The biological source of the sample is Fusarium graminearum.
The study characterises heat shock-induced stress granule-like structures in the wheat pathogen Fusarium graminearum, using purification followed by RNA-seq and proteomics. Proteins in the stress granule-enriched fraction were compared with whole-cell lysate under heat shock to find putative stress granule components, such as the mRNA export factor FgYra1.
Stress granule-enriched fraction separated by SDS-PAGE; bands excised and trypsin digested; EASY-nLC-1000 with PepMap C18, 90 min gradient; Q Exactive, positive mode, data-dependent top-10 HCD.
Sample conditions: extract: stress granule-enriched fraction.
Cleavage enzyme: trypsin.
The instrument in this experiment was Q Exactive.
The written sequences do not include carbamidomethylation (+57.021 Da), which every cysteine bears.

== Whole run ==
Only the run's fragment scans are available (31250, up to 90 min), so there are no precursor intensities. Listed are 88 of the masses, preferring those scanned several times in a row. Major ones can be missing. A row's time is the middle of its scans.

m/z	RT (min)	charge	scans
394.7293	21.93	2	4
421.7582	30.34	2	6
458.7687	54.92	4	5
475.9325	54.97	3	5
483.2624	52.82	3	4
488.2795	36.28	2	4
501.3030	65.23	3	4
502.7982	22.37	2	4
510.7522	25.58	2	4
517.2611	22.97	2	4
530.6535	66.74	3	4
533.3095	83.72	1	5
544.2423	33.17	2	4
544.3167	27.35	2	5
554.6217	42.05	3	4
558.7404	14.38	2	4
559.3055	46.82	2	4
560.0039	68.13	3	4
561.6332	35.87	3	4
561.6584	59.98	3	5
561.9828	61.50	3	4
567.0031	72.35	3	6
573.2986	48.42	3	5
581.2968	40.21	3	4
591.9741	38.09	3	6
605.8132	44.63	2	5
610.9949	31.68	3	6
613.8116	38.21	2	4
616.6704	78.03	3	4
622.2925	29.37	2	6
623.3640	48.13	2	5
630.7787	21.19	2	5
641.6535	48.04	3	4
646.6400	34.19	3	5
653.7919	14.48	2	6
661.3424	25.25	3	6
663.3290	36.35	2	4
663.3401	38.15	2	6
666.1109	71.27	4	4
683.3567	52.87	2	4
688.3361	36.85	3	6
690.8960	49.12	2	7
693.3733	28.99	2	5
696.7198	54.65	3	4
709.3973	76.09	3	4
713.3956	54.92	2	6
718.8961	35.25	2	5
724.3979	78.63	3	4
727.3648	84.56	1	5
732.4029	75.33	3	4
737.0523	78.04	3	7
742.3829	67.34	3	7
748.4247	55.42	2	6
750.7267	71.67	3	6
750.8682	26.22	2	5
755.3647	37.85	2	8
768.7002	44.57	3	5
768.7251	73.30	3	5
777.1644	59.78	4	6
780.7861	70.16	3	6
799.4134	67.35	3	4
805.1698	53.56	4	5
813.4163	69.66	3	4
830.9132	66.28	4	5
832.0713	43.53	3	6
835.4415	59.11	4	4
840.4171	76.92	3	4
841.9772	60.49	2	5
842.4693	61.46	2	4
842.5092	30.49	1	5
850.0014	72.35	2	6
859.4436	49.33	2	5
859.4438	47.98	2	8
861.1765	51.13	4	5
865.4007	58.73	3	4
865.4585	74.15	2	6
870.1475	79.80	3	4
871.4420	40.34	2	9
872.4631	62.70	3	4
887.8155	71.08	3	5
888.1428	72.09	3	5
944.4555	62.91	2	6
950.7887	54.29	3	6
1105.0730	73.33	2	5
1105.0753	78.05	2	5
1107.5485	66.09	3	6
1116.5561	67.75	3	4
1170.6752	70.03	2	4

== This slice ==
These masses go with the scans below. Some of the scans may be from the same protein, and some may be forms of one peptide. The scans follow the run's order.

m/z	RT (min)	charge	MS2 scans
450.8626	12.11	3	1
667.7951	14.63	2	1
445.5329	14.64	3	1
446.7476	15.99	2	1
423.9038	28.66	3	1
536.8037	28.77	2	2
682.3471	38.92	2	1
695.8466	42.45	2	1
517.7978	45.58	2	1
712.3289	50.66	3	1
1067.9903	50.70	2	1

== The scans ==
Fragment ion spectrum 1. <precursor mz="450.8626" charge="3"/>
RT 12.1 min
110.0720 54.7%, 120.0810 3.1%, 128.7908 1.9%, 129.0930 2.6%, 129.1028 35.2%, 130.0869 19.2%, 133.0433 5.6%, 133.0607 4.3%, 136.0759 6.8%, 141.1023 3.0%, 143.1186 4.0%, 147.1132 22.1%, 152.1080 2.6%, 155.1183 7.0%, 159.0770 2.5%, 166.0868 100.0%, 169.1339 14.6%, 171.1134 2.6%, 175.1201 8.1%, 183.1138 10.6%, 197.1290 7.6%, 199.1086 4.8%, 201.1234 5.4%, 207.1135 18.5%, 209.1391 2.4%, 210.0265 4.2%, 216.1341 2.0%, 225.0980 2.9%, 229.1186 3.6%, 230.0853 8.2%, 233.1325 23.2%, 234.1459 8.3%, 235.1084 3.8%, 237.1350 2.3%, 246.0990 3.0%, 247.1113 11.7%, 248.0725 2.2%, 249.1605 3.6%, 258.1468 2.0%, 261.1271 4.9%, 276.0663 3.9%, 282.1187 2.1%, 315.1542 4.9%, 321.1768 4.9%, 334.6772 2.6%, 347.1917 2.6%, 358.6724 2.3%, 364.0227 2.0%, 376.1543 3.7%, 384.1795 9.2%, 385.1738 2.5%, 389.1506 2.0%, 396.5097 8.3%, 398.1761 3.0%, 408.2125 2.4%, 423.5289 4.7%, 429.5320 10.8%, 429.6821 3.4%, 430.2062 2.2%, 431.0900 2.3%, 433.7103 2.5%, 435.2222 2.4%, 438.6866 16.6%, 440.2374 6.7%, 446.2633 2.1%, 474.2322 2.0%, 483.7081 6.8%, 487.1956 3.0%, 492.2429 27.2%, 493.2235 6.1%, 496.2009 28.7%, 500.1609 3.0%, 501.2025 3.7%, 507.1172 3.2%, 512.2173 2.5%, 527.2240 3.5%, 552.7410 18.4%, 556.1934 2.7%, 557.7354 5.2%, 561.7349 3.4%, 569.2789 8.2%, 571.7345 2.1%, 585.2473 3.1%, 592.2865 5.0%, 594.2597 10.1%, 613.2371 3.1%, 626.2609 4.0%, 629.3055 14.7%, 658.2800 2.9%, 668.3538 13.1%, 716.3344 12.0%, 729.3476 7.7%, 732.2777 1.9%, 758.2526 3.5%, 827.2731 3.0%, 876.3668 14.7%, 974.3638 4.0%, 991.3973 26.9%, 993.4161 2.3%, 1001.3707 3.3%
Peak labels: y1 +K at 147.1132, y2 +S at 234.1459, y3 +S at 321.1768, y4 +N at 435.2222, y5 +G at 492.2429, y6 +H at 629.3055, y6 2+ at 315.1542, y7 +S at 716.3344, y7 2+ at 358.6724, y8 +C at 876.3668, y8 2+ at 438.6866, y9 +D at 991.3973, y9 2+ at 496.2009, y10 2+ +I at 552.7410, y11 2+ +M(+15.99) at 626.2609, b2 +VM(+15.99) at 247.1113, y1-H2O at 129.1028, y1-NH3 at 130.0869, y2-H2O at 216.1341, y5-H2O at 474.2322, y8-H2O 2+ at 429.6821, y9-NH3 at 974.3638, y9-H2O 2+ at 487.1956, y11-CH4SO 2+ at 594.2597, b2-CH4SO at 183.1138, precursor-CH4SO 3+ at 429.5320, internal SHG at 282.1187, internal M(+15.99)ID at 376.1543, internal IDC at 389.1506, internal DCSH at 500.1609, immonium H at 110.0720, immonium C(cam) at 133.0433
Leading candidate: VM(+15.99)IDCSHGNSSK
Match probability: 99%

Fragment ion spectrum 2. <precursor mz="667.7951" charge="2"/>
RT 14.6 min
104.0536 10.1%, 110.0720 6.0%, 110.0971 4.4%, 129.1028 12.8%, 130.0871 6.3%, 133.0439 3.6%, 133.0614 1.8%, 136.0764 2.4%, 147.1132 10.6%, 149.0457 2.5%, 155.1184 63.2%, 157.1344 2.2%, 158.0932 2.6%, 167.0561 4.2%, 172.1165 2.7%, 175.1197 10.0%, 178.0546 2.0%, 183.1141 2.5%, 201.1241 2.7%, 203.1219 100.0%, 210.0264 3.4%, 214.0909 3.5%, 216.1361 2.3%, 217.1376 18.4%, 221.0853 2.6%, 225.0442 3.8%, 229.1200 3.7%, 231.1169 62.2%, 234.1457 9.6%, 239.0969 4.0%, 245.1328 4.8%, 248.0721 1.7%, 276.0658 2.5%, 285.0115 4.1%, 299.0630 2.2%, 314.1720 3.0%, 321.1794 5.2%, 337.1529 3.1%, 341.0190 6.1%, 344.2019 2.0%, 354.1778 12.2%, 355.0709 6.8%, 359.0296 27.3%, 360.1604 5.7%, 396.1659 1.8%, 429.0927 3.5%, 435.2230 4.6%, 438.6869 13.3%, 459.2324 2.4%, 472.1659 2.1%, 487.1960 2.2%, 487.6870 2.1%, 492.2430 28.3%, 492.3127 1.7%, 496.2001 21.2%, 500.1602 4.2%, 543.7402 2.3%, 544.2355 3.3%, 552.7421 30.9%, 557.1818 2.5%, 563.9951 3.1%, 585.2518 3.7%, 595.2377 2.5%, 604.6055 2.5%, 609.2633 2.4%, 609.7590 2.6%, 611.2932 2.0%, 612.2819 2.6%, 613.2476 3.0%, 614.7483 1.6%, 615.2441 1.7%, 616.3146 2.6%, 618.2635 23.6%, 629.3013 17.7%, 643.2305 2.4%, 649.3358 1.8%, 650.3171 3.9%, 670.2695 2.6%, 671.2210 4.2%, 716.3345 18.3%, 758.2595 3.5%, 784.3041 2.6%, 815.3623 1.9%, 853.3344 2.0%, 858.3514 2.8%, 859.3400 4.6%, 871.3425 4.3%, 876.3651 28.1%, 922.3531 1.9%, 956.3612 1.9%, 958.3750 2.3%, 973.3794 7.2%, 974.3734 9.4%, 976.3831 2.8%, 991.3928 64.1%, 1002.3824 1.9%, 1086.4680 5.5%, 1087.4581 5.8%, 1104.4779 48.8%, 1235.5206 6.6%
Compared with scan 1, the neutral mass is about 15.99 Da lighter. Shared peaks include scan 1's y5, y6, y7, y8, y8 2+, y9, y9 2+ and y10 2+. Shifted by that mass, divided by the ion's charge: that scan's b2 to 231.1169, y11 2+ to 618.2635.
Peak labels: y1 +K at 147.1132, y2 +S at 234.1457, y3 +S at 321.1794, y4 +N at 435.2230, y5 +G at 492.2430, y6 +H at 629.3013, y7 +S at 716.3345, y8 +C at 876.3651, y8 2+ at 438.6869, y9 +D at 991.3928, y9 2+ at 496.2001, y10 +I at 1104.4779, y10 2+ at 552.7421, y11 +M at 1235.5206, y11 2+ at 618.2635, b2 +VM at 231.1169, b3 +I at 344.2019, b4 +D at 459.2324, y1-H2O at 129.1028, y1-NH3 at 130.0871, y2-H2O at 216.1361, y6-H2O at 611.2932, y6-NH3 at 612.2819, y8-H2O at 858.3514, y8-NH3 at 859.3400, y9-H2O at 973.3794, y9-NH3 at 974.3734, y9-H2O 2+ at 487.1960, y9-NH3 2+ at 487.6870, y10-H2O at 1086.4680, y10-NH3 at 1087.4581, y10-H2O 2+ at 543.7402, y11-H2O 2+ at 609.2633, a2 at 203.1219, internal ID-CO at 201.1241, internal MI-CO at 217.1376, internal ID at 229.1200, internal MI at 245.1328, internal CS at 248.0721, internal DC at 276.0658, internal MID at 360.1604, internal SHGN at 396.1659, internal DCSH at 500.1602, immonium M at 104.0536, immonium H at 110.0720, immonium C(cam) at 133.0439
Leading candidate: VMIDCSHGNSSK
Match probability: 99%

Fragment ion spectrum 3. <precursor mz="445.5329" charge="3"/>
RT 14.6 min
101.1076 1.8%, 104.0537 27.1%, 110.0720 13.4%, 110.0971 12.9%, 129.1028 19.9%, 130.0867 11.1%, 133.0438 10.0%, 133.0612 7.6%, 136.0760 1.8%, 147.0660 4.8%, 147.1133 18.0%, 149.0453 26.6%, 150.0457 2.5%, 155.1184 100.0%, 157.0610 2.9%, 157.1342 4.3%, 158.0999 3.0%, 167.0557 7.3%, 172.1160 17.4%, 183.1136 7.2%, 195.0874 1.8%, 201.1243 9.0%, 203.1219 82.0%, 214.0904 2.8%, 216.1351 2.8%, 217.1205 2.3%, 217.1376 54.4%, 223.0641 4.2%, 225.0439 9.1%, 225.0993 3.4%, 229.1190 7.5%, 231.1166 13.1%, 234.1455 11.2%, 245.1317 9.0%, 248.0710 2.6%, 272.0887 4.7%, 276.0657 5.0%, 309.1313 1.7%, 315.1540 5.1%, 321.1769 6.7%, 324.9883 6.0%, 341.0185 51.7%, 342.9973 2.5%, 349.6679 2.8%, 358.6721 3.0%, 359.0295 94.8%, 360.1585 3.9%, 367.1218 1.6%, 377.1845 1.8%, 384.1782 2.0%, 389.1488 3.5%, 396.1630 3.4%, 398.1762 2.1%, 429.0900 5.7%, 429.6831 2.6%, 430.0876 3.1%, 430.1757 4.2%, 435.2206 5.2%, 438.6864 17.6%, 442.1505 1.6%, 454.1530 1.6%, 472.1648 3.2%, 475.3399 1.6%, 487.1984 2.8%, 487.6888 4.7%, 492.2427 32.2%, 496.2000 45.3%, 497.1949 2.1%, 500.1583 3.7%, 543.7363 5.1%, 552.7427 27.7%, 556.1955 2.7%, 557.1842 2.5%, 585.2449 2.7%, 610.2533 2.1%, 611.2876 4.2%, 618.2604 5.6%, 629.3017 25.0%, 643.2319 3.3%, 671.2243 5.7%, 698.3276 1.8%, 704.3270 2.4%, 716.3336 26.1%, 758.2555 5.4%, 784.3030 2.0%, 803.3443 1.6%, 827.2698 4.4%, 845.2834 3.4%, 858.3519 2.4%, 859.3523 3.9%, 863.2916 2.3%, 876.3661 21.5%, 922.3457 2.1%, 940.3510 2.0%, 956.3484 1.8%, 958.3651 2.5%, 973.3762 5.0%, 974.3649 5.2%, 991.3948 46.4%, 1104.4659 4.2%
Same neutral mass as scan 2, at another charge and at about the same time. Shared peaks include that scan's y6, y7, y8, y8 2+, y9, y9 2+, y10 2+ and y11 2+.
Peak labels: y1 +K at 147.1133, y2 +S at 234.1455, y3 +S at 321.1769, y4 +N at 435.2206, y5 +G at 492.2427, y6 +H at 629.3017, y6 2+ at 315.1540, y7 +S at 716.3336, y7 2+ at 358.6721, y8 +C at 876.3661, y8 2+ at 438.6864, y9 +D at 991.3948, y9 2+ at 496.2000, y10 2+ +I at 552.7427, y11 2+ +M at 618.2604, b2 +VM at 231.1166, y1-H2O at 129.1028, y1-NH3 at 130.0867, y2-H2O at 216.1351, y2-NH3 at 217.1205, y6-H2O at 611.2876, y7-H2O at 698.3276, y7-H2O 2+ at 349.6679, y8-H2O at 858.3519, y8-H2O 2+ at 429.6831, y8-NH3 2+ at 430.1757, y9-H2O at 973.3762, y9-NH3 at 974.3649, y9-H2O 2+ at 487.1984, y9-NH3 2+ at 487.6888, y10-H2O 2+ at 543.7363, a2 at 203.1219, internal HG at 195.0874, internal ID-CO at 201.1243, internal MI-CO at 217.1376, internal SH at 225.0993, internal ID at 229.1190, internal MI at 245.1317, internal CS at 248.0710, internal DC at 276.0657, internal HGN at 309.1313, internal MID at 360.1585, internal IDC at 389.1488, internal SHGN at 396.1630, internal CSHG at 442.1505, internal DCSH at 500.1583, immonium K at 101.1076, immonium M at 104.0537, immonium H at 110.0720, immonium C(cam) at 133.0438
Leading candidate: VMIDCSHGNSSK
Match probability: 99%

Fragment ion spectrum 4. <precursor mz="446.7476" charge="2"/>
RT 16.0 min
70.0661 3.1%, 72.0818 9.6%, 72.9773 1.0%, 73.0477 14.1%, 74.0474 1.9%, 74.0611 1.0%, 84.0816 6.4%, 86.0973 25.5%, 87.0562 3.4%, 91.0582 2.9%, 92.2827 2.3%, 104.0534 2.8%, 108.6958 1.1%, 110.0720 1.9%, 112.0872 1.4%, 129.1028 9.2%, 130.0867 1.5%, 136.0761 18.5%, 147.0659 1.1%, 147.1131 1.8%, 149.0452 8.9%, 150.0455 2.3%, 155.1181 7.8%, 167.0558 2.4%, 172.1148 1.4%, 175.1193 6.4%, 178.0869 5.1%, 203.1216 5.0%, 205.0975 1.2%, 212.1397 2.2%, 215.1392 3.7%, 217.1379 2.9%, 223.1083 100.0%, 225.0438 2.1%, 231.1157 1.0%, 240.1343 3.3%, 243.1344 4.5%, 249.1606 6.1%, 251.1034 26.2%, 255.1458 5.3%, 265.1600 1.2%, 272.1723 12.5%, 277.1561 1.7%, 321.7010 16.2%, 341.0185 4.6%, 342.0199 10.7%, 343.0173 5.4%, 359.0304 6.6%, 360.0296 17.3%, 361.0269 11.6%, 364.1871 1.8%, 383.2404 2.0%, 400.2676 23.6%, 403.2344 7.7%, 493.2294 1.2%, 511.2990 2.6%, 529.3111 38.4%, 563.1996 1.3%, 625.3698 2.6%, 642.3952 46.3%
Peak labels: y1 +R at 175.1193, y2 +P at 272.1723, y3 +K at 400.2676, y4 +E at 529.3111, y4 2+ at 265.1600, y5 +L at 642.3952, y5 2+ at 321.7010, y6 2+ +Y at 403.2344, b2 +SY at 251.1034, b3 +L at 364.1871, b4 +E at 493.2294, y2-NH3 at 255.1458, y3-NH3 at 383.2404, y4-H2O at 511.2990, y5-NH3 at 625.3698, a2 at 223.1083, internal LE-CO at 215.1392, internal LE at 243.1344, internal YL-CO at 249.1606, internal YL at 277.1561, immonium P at 70.0661, immonium K-NH3 at 84.0816, immonium L/I at 86.0973, immonium R-NH3 at 112.0872, immonium Y at 136.0761
Leading candidate: SYLEKPR
Match probability: 99%

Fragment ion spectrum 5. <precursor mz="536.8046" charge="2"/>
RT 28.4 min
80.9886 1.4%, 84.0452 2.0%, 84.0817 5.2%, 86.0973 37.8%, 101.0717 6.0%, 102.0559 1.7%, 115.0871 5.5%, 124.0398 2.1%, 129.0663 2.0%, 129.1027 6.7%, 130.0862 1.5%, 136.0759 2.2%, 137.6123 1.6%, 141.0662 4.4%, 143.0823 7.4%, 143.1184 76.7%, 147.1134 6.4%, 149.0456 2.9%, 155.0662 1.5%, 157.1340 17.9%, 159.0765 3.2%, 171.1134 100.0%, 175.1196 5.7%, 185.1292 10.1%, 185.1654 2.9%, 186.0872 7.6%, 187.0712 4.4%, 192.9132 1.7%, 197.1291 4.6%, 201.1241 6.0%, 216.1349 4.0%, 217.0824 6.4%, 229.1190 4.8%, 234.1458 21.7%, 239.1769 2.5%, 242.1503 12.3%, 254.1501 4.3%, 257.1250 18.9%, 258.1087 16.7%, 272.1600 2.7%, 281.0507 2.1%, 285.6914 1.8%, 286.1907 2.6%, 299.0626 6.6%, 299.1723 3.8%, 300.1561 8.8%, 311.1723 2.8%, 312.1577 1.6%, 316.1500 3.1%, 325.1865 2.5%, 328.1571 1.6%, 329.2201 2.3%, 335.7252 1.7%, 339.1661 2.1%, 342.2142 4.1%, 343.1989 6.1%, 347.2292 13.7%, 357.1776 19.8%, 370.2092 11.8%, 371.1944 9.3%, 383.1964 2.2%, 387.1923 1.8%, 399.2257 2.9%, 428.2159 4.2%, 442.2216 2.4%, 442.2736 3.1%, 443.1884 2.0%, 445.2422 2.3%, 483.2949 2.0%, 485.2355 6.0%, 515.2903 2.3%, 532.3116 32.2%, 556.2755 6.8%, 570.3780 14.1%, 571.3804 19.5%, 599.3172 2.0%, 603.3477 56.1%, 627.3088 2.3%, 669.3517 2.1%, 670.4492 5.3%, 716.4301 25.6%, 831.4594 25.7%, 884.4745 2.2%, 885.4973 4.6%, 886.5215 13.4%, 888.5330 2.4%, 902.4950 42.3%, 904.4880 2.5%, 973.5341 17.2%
Peak labels: y1 +K at 147.1134, y2 +S at 234.1458, y3 +I at 347.2292, y5 +GQ at 532.3116, y6 +A at 603.3477, y7 +I at 716.4301, y8 +D at 831.4594, y9 +A at 902.4950, y10 +A at 973.5341, b2 +VA at 171.1134, b3 +A at 242.1503, b4 +D at 357.1776, y1-H2O at 129.1027, y1-NH3 at 130.0862, y2-H2O at 216.1349, y3-H2O at 329.2201, b4-H2O at 339.1661, a2 at 143.1184, internal AA-CO at 115.0871, internal AG at 129.0663, internal AA at 143.0823, internal IA-CO at 157.1340, internal AD-CO at 159.0765, internal IA at 185.1292, internal GQ at 186.0872, internal AD at 187.0712, internal IS at 201.1241, internal DI at 229.1190, internal AGQ at 257.1250, internal AAD at 258.1087, internal GQI at 299.1723, internal ADI at 300.1561, internal IAGQ at 370.2092, internal AADI at 371.1944, immonium Q-NH3 at 84.0452, immonium K-NH3 at 84.0817, immonium L/I at 86.0973, immonium Q at 101.0717
Leading candidate: VAADIAGQISK
Match probability: 99%

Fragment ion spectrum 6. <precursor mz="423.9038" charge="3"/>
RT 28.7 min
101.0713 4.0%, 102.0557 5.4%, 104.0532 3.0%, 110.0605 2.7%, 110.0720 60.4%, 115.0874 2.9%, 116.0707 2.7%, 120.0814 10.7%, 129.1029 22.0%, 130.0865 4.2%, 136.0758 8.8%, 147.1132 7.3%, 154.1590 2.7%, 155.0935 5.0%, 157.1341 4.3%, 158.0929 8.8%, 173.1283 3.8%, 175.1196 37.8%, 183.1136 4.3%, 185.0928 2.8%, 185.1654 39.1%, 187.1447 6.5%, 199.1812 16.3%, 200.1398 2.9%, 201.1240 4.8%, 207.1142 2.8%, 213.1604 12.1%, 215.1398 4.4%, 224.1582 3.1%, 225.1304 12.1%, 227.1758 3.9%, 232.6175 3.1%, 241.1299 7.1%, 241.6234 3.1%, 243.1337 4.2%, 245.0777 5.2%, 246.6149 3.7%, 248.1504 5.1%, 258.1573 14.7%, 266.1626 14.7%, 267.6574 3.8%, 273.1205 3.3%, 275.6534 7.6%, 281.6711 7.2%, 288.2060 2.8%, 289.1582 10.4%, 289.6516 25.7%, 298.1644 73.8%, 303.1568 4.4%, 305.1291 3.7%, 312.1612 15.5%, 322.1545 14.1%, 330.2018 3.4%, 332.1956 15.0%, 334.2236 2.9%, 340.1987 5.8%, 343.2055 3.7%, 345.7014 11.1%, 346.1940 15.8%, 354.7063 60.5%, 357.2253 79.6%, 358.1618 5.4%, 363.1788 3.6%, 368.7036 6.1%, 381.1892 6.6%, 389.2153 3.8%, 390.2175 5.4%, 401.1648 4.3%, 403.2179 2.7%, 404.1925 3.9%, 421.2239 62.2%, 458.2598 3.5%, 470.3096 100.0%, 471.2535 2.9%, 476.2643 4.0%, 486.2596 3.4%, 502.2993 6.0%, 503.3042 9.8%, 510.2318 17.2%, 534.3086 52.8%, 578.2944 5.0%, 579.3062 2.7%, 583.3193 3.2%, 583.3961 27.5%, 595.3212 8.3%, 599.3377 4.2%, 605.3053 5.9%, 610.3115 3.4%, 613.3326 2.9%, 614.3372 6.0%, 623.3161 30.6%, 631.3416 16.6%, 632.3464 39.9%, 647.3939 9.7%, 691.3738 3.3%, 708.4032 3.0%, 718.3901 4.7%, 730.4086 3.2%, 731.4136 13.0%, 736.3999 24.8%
Peak labels: y1 +R at 175.1196, y2 +M(+15.99) at 322.1545, y3 +V at 421.2239, y4 +I at 534.3086, y4 2+ at 267.6574, y5 +L at 647.3939, b2 +HK at 266.1626, b3 +D at 381.1892, b4 +E at 510.2318, b5 +L at 623.3161, b5 2+ at 312.1612, b6 +L at 736.3999, b6 2+ at 368.7036, y1-NH3 at 158.0929, y2-CH4SO at 258.1573, y2-NH3 at 305.1291, y3-CH4SO at 357.2253, y3-NH3 at 404.1925, y4-CH4SO at 470.3096, y5-CH4SO at 583.3961, b2-H2O at 248.1504, b3-H2O at 363.1788, b4-H2O 2+ at 246.6149, b5-H2O at 605.3053, b5-H2O 2+ at 303.1568, b6-H2O at 718.3901, a5 at 595.3212, a6 at 708.4032, internal DEL at 358.1618, internal KDEL at 486.2596, immonium E at 102.0557, immonium M at 104.0532, immonium H at 110.0720
Leading candidate: HKDELLIVM(+15.99)R
Match probability: 99%

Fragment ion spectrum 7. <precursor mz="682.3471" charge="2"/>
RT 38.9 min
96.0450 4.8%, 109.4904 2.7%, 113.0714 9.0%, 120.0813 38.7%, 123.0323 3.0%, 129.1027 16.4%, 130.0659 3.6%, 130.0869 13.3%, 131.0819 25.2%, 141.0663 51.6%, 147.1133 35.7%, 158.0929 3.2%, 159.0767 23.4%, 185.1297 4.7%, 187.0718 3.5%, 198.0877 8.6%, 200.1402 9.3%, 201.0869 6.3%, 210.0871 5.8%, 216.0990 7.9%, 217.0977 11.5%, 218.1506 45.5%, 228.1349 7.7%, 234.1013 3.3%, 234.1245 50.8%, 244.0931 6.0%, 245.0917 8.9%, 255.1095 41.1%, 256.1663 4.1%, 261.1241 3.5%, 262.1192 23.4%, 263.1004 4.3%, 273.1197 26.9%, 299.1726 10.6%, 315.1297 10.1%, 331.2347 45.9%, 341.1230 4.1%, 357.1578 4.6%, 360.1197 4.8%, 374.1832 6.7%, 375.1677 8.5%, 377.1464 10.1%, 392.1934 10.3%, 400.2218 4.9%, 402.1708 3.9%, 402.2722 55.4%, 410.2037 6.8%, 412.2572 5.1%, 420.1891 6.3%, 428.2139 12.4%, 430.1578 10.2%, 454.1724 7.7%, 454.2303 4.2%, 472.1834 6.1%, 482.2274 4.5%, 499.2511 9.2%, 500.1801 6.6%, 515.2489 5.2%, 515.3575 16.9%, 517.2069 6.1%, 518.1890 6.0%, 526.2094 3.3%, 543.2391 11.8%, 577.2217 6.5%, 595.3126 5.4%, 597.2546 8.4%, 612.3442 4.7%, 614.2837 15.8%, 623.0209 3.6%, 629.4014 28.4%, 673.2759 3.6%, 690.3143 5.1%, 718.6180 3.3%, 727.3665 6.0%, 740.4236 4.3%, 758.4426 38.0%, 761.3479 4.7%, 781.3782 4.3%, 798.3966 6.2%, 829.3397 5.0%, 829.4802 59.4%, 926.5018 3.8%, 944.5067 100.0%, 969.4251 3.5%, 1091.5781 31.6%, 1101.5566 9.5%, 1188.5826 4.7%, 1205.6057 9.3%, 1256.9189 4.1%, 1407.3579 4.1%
Peak labels: y1 +K at 147.1133, y2 +A at 218.1506, y3 +L at 331.2347, y4 +A at 402.2722, y5 +I at 515.3575, y6 +N at 629.4014, y7 +E at 758.4426, y8 +A at 829.4802, y9 +D at 944.5067, y10 +F at 1091.5781, b2 +GT at 159.0767, b3 +N at 273.1197, b4 +F at 420.1891, y1-H2O at 129.1027, y1-NH3 at 130.0869, y2-H2O at 200.1402, y9-H2O at 926.5018, y11-NH3 at 1188.5826, b2-H2O at 141.0663, b3-H2O at 255.1095, b5-H2O at 517.2069, b5-NH3 at 518.1890, a2 at 131.0819, a4 at 392.1934, internal IA at 185.1297, internal DA at 187.0718, internal TN-H2O at 198.0877, internal AE at 201.0869, internal TN at 216.0990, internal NI at 228.1349, internal NF-CO at 234.1245, internal EN at 244.0931, internal ALA at 256.1663, internal NF at 262.1192, internal NIA at 299.1726, internal AEN at 315.1297, internal NFD at 377.1464, internal NIAL at 412.2572, internal AENI at 428.2139, internal DAEN at 430.1578, immonium F at 120.0813
Leading candidate: GTNFDAENIALAK
Match probability: 99%

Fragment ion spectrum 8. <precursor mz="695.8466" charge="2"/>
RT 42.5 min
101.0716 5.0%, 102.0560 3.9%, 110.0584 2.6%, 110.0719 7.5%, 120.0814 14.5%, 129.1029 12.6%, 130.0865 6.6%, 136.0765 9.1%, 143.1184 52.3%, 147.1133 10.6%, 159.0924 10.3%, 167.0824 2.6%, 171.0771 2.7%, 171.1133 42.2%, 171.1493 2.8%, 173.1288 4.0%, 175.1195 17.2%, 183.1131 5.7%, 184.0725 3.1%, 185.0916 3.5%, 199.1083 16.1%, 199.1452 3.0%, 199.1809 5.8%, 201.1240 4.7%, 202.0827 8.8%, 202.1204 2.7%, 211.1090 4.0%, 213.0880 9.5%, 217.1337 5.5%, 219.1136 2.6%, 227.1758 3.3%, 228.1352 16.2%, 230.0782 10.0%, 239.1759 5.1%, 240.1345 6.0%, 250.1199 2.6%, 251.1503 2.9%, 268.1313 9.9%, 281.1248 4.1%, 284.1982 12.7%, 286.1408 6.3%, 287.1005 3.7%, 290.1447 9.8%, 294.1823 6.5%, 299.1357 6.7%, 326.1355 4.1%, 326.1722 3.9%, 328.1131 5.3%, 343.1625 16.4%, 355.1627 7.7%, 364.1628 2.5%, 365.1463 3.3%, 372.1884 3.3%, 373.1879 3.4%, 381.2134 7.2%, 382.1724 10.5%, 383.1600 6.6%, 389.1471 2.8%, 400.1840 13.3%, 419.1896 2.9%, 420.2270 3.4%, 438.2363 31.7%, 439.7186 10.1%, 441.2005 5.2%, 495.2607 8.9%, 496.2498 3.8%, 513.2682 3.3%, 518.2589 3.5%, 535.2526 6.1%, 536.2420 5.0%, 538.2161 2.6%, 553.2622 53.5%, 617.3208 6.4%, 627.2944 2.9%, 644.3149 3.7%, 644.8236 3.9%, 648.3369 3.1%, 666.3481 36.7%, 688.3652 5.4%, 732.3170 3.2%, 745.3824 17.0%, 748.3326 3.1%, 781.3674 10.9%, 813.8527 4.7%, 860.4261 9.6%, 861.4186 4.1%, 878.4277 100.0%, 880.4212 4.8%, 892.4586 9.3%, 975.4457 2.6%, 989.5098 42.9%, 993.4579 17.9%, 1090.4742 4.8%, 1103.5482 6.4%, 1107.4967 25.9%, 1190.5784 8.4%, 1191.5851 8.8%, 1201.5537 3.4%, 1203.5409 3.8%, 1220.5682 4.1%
Peak labels: y1 +K at 147.1133, y2 +F at 294.1823, y3 +S at 381.2134, y4 +G at 438.2363, y5 +D at 553.2622, y6 +I at 666.3481, y7 +D at 781.3674, y8 +P at 878.4277, y8 2+ at 439.7186, y9 +D at 993.4579, y10 +N at 1107.4967, b2 +GL at 171.1133, b3 +I at 284.1982, b5 +ND at 513.2682, y1-H2O at 129.1029, y1-NH3 at 130.0865, y4-H2O at 420.2270, y5-H2O at 535.2526, y5-NH3 at 536.2420, y6-H2O at 648.3369, y8-H2O at 860.4261, y9-H2O at 975.4457, y10-NH3 at 1090.4742, b5-H2O at 495.2607, a2 at 143.1184, internal DP-CO at 185.0916, internal LI-CO at 199.1809, internal ND-CO at 202.0827, internal DP at 213.0880, internal LI at 227.1758, internal IN at 228.1352, internal ND at 230.0782, internal IDG at 286.1408, internal PDI at 326.1722, internal DPD at 328.1131, internal IND at 343.1625, internal DPDI at 441.2005, immonium F at 120.0814
Leading candidate: GLINDPDIDGSFK
Match probability: 99%

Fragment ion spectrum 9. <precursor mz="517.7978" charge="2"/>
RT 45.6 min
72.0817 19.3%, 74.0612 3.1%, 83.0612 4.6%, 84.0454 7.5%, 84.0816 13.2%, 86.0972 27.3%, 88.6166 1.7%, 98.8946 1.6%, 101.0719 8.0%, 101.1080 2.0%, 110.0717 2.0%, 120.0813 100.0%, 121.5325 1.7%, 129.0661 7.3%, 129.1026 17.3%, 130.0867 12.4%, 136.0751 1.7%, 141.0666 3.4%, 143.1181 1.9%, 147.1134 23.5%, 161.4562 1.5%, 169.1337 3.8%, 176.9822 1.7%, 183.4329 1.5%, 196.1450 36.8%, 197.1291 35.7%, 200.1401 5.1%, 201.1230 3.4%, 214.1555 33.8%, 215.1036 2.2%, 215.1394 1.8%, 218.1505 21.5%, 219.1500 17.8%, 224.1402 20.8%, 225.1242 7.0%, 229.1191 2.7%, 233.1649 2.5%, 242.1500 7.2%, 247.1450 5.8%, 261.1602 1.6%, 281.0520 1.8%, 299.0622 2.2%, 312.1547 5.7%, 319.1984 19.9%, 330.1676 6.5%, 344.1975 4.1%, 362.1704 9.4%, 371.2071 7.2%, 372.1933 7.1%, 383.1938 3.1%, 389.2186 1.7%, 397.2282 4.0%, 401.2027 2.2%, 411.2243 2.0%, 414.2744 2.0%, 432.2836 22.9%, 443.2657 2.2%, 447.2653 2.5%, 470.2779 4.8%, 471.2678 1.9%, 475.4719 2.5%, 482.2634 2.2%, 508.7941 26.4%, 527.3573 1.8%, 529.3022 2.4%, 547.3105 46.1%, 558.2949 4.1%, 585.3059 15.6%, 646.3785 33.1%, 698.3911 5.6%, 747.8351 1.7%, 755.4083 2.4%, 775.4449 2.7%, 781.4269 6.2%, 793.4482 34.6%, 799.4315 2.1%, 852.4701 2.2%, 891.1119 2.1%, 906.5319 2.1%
Peak labels: y1 +K at 147.1134, y2 +A at 218.1505, y3 +T at 319.1984, y4 +L at 432.2836, y5 +D at 547.3105, y6 +V at 646.3785, y7 +F at 793.4482, y7 2+ at 397.2282, y8 +L at 906.5319, b2 +QL at 242.1500, b3 +F at 389.2186, y1-H2O at 129.1026, y1-NH3 at 130.0867, y2-H2O at 200.1401, y2-NH3 at 201.1230, y4-H2O at 414.2744, y5-H2O at 529.3022, b2-H2O at 224.1402, b2-NH3 at 225.1242, b3-H2O at 371.2071, b3-NH3 at 372.1933, b4-H2O at 470.2779, b5-H2O at 585.3059, b6-H2O at 698.3911, b7-H2O at 799.4315, a1 at 101.0719, a2 at 214.1555, precursor-H2O 2+ at 508.7941, internal LT-H2O at 197.1291, internal VD at 215.1036, internal LT at 215.1394, internal FV-CO at 219.1500, internal DL at 229.1191, internal LF-CO at 233.1649, internal FV at 247.1450, internal LF at 261.1602, internal DLT-H2O at 312.1547, internal DLT at 330.1676, internal FVD at 362.1704, internal DLTA at 401.2027, immonium V at 72.0817, immonium T at 74.0612, immonium Q-NH3 at 84.0454, immonium K-NH3 at 84.0816, immonium L/I at 86.0972, immonium K at 101.1080, immonium F at 120.0813
Leading candidate: QLFVDLTAK
Match probability: 99%

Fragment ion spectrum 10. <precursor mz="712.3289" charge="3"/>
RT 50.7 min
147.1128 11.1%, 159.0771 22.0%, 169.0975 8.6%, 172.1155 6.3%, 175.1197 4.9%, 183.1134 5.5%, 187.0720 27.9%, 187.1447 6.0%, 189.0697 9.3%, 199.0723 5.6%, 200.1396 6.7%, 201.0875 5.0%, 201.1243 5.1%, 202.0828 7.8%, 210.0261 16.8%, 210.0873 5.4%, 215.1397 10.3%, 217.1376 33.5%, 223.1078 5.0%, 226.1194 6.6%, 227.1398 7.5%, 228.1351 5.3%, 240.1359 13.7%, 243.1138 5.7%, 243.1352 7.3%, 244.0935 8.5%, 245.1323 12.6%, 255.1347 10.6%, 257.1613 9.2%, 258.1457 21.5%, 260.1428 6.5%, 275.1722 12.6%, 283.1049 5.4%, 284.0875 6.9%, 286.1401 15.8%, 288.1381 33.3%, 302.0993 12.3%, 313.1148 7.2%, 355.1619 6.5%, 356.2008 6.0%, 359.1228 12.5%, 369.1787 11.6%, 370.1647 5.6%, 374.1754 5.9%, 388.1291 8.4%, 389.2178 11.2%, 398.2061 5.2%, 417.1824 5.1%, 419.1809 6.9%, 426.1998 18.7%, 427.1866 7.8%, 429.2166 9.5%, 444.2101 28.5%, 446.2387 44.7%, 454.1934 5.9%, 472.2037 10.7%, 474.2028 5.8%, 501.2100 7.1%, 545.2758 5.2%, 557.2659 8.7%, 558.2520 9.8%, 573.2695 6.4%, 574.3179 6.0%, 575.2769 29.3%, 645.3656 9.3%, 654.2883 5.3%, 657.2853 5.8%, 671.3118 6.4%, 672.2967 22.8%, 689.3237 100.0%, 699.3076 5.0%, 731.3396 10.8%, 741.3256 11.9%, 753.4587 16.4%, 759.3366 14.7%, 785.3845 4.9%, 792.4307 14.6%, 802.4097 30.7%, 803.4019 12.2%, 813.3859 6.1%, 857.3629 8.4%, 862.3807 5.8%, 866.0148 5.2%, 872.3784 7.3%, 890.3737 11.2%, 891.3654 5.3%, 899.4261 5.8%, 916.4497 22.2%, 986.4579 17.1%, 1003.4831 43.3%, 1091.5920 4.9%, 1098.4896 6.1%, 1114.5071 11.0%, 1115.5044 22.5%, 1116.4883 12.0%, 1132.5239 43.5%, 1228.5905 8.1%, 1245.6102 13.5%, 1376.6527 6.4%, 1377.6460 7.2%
Peak labels: y1 +K at 147.1128, y2 +Q at 275.1722, y3 +N at 389.2178, y4 +G at 446.2387, y5 +E at 575.2769, y6 +N at 689.3237, y7 +I at 802.4097, y8 +N at 916.4497, y9 +S at 1003.4831, y11 +IE at 1245.6102, y12 +M at 1376.6527, b2 +GE at 187.0720, b3 +D at 302.0993, b4 +G at 359.1228, b5 +I at 472.2037, b8 +MGV at 759.3366, b9 +M at 890.3737, y2-H2O at 257.1613, y2-NH3 at 258.1457, y4-NH3 at 429.2166, y5-H2O at 557.2659, y5-NH3 at 558.2520, y6-H2O at 671.3118, y6-NH3 at 672.2967, y7-NH3 at 785.3845, y8-NH3 at 899.4261, y9-NH3 at 986.4579, y10-NH3 at 1115.5044, y11-NH3 at 1228.5905, b3-H2O at 284.0875, b5-H2O at 454.1934, b8-H2O at 741.3256, b9-H2O at 872.3784, b11-H2O at 1114.5071, a2 at 159.0771, a5 at 444.2101, a8 at 731.3396, a9 at 862.3807, internal MG at 189.0697, internal NI-CO at 200.1396, internal SN at 202.0828, internal IE-CO at 215.1397, internal IM-CO at 217.1376, internal NI at 228.1351, internal IE at 243.1352, internal NE at 244.0935, internal IM at 245.1323, internal DGI at 286.1401, internal MGV at 288.1381, internal MIE at 374.1754, internal DGIM at 417.1824, internal MGVM at 419.1809, y12 iso1 at 1377.6460
Leading candidate: GEDGIMGVMIESNINEGNQK
Match probability: 99%

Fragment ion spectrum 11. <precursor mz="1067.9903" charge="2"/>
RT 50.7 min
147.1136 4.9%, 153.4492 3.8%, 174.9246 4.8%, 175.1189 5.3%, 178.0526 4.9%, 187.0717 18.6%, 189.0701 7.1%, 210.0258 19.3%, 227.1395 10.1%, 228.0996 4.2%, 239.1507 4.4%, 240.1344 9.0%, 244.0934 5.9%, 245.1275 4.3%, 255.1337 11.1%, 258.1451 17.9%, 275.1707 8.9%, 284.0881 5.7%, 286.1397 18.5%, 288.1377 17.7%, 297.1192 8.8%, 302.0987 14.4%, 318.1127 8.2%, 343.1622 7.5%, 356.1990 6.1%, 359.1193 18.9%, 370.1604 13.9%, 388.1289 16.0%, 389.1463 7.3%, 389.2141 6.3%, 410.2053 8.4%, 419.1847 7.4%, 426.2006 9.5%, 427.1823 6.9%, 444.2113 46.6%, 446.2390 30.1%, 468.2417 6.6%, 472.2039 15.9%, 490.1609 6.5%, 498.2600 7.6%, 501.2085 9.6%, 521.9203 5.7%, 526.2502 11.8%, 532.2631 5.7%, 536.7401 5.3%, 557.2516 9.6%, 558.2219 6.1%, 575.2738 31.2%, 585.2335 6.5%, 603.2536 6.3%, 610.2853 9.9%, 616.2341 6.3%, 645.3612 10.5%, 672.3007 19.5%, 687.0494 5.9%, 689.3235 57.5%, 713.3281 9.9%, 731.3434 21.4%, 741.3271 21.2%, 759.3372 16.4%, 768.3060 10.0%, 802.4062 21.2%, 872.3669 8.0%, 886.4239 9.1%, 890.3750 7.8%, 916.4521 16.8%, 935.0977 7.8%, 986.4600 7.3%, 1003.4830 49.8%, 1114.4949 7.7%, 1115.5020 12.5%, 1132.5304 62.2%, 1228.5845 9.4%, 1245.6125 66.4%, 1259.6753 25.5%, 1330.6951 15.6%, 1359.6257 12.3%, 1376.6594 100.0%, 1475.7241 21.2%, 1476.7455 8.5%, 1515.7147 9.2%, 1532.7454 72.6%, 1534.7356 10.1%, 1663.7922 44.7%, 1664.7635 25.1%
Same neutral mass as scan 10, in a different charge state and at about the same time. The peaks in common include that scan's y4, y5, y6, y7, y8, y9, y11 and y12.
Peak labels: y1 +K at 147.1136, y2 +Q at 275.1707, y3 +N at 389.2141, y4 +G at 446.2390, y5 +E at 575.2738, y6 +N at 689.3235, y7 +I at 802.4062, y8 +N at 916.4521, y9 +S at 1003.4830, y10 +E at 1132.5304, y11 +I at 1245.6125, y12 +M at 1376.6594, y13 +V at 1475.7241, y14 +G at 1532.7454, y15 +M at 1663.7922, b2 +GE at 187.0717, b3 +D at 302.0987, b4 +G at 359.1193, b5 +I at 472.2039, b6 +M at 603.2536, b8 +GV at 759.3372, b9 +M at 890.3750, y2-NH3 at 258.1451, y6-NH3 at 672.3007, y9-NH3 at 986.4600, y10-NH3 at 1115.5020, y11-NH3 at 1228.5845, y12-NH3 at 1359.6257, y14-NH3 at 1515.7147, b3-H2O at 284.0881, b6-H2O at 585.2335, b8-H2O at 741.3271, b9-H2O at 872.3669, b11-H2O at 1114.4949, a5 at 444.2113, a8 at 731.3434, internal MG at 189.0701, internal NE at 244.0934, internal DGI at 286.1397, internal MGV at 288.1377
Leading candidate: GEDGIMGVMIESNINEGNQK
Match probability: 99%

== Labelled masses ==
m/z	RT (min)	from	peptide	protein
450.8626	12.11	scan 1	VM(+15.99)IDCSHGNSSK	Phospho-2-dehydro-3-deoxyheptonate aldolase (A0A2H3FI92)
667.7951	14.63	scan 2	VMIDCSHGNSSK	Phospho-2-dehydro-3-deoxyheptonate aldolase (A0A2H3FI92)
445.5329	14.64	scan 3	VMIDCSHGNSSK	Phospho-2-dehydro-3-deoxyheptonate aldolase (A0A2H3FI92)
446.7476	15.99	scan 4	SYLEKPR	Phospho-2-dehydro-3-deoxyheptonate aldolase (A0A2H3FI92)
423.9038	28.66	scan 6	HKDELLIVM(+15.99)R	Phospho-2-dehydro-3-deoxyheptonate aldolase (A0A2H3FI92)
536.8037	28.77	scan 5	VAADIAGQISK	Phospho-2-dehydro-3-deoxyheptonate aldolase (A0A2H3FI92)
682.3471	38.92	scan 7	GTNFDAENIALAK	Phospho-2-dehydro-3-deoxyheptonate aldolase (A0A2H3FI92)
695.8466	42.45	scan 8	GLINDPDIDGSFK	Phospho-2-dehydro-3-deoxyheptonate aldolase (A0A2H3FI92)
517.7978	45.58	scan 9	QLFVDLTAK	Phospho-2-dehydro-3-deoxyheptonate aldolase (A0A2H3FI92)
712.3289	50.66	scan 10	GEDGIMGVMIESNINEGNQK	Phospho-2-dehydro-3-deoxyheptonate aldolase (A0A2H3FI92)
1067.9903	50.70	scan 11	GEDGIMGVMIESNINEGNQK	Phospho-2-dehydro-3-deoxyheptonate aldolase (A0A2H3FI92)

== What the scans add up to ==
- Scans 1, 2, 3, 4, 5, 6, 7, 8, 9, 10 and 11: 8 peptides of Phospho-2-dehydro-3-deoxyheptonate aldolase (FUG_LOCUS145574, A0A2H3FI92, Gibberella zeae). These scans cover residues 98-114, 121-133, 143-151, 254-266, 278-289 and 297-327 of its 375 residues.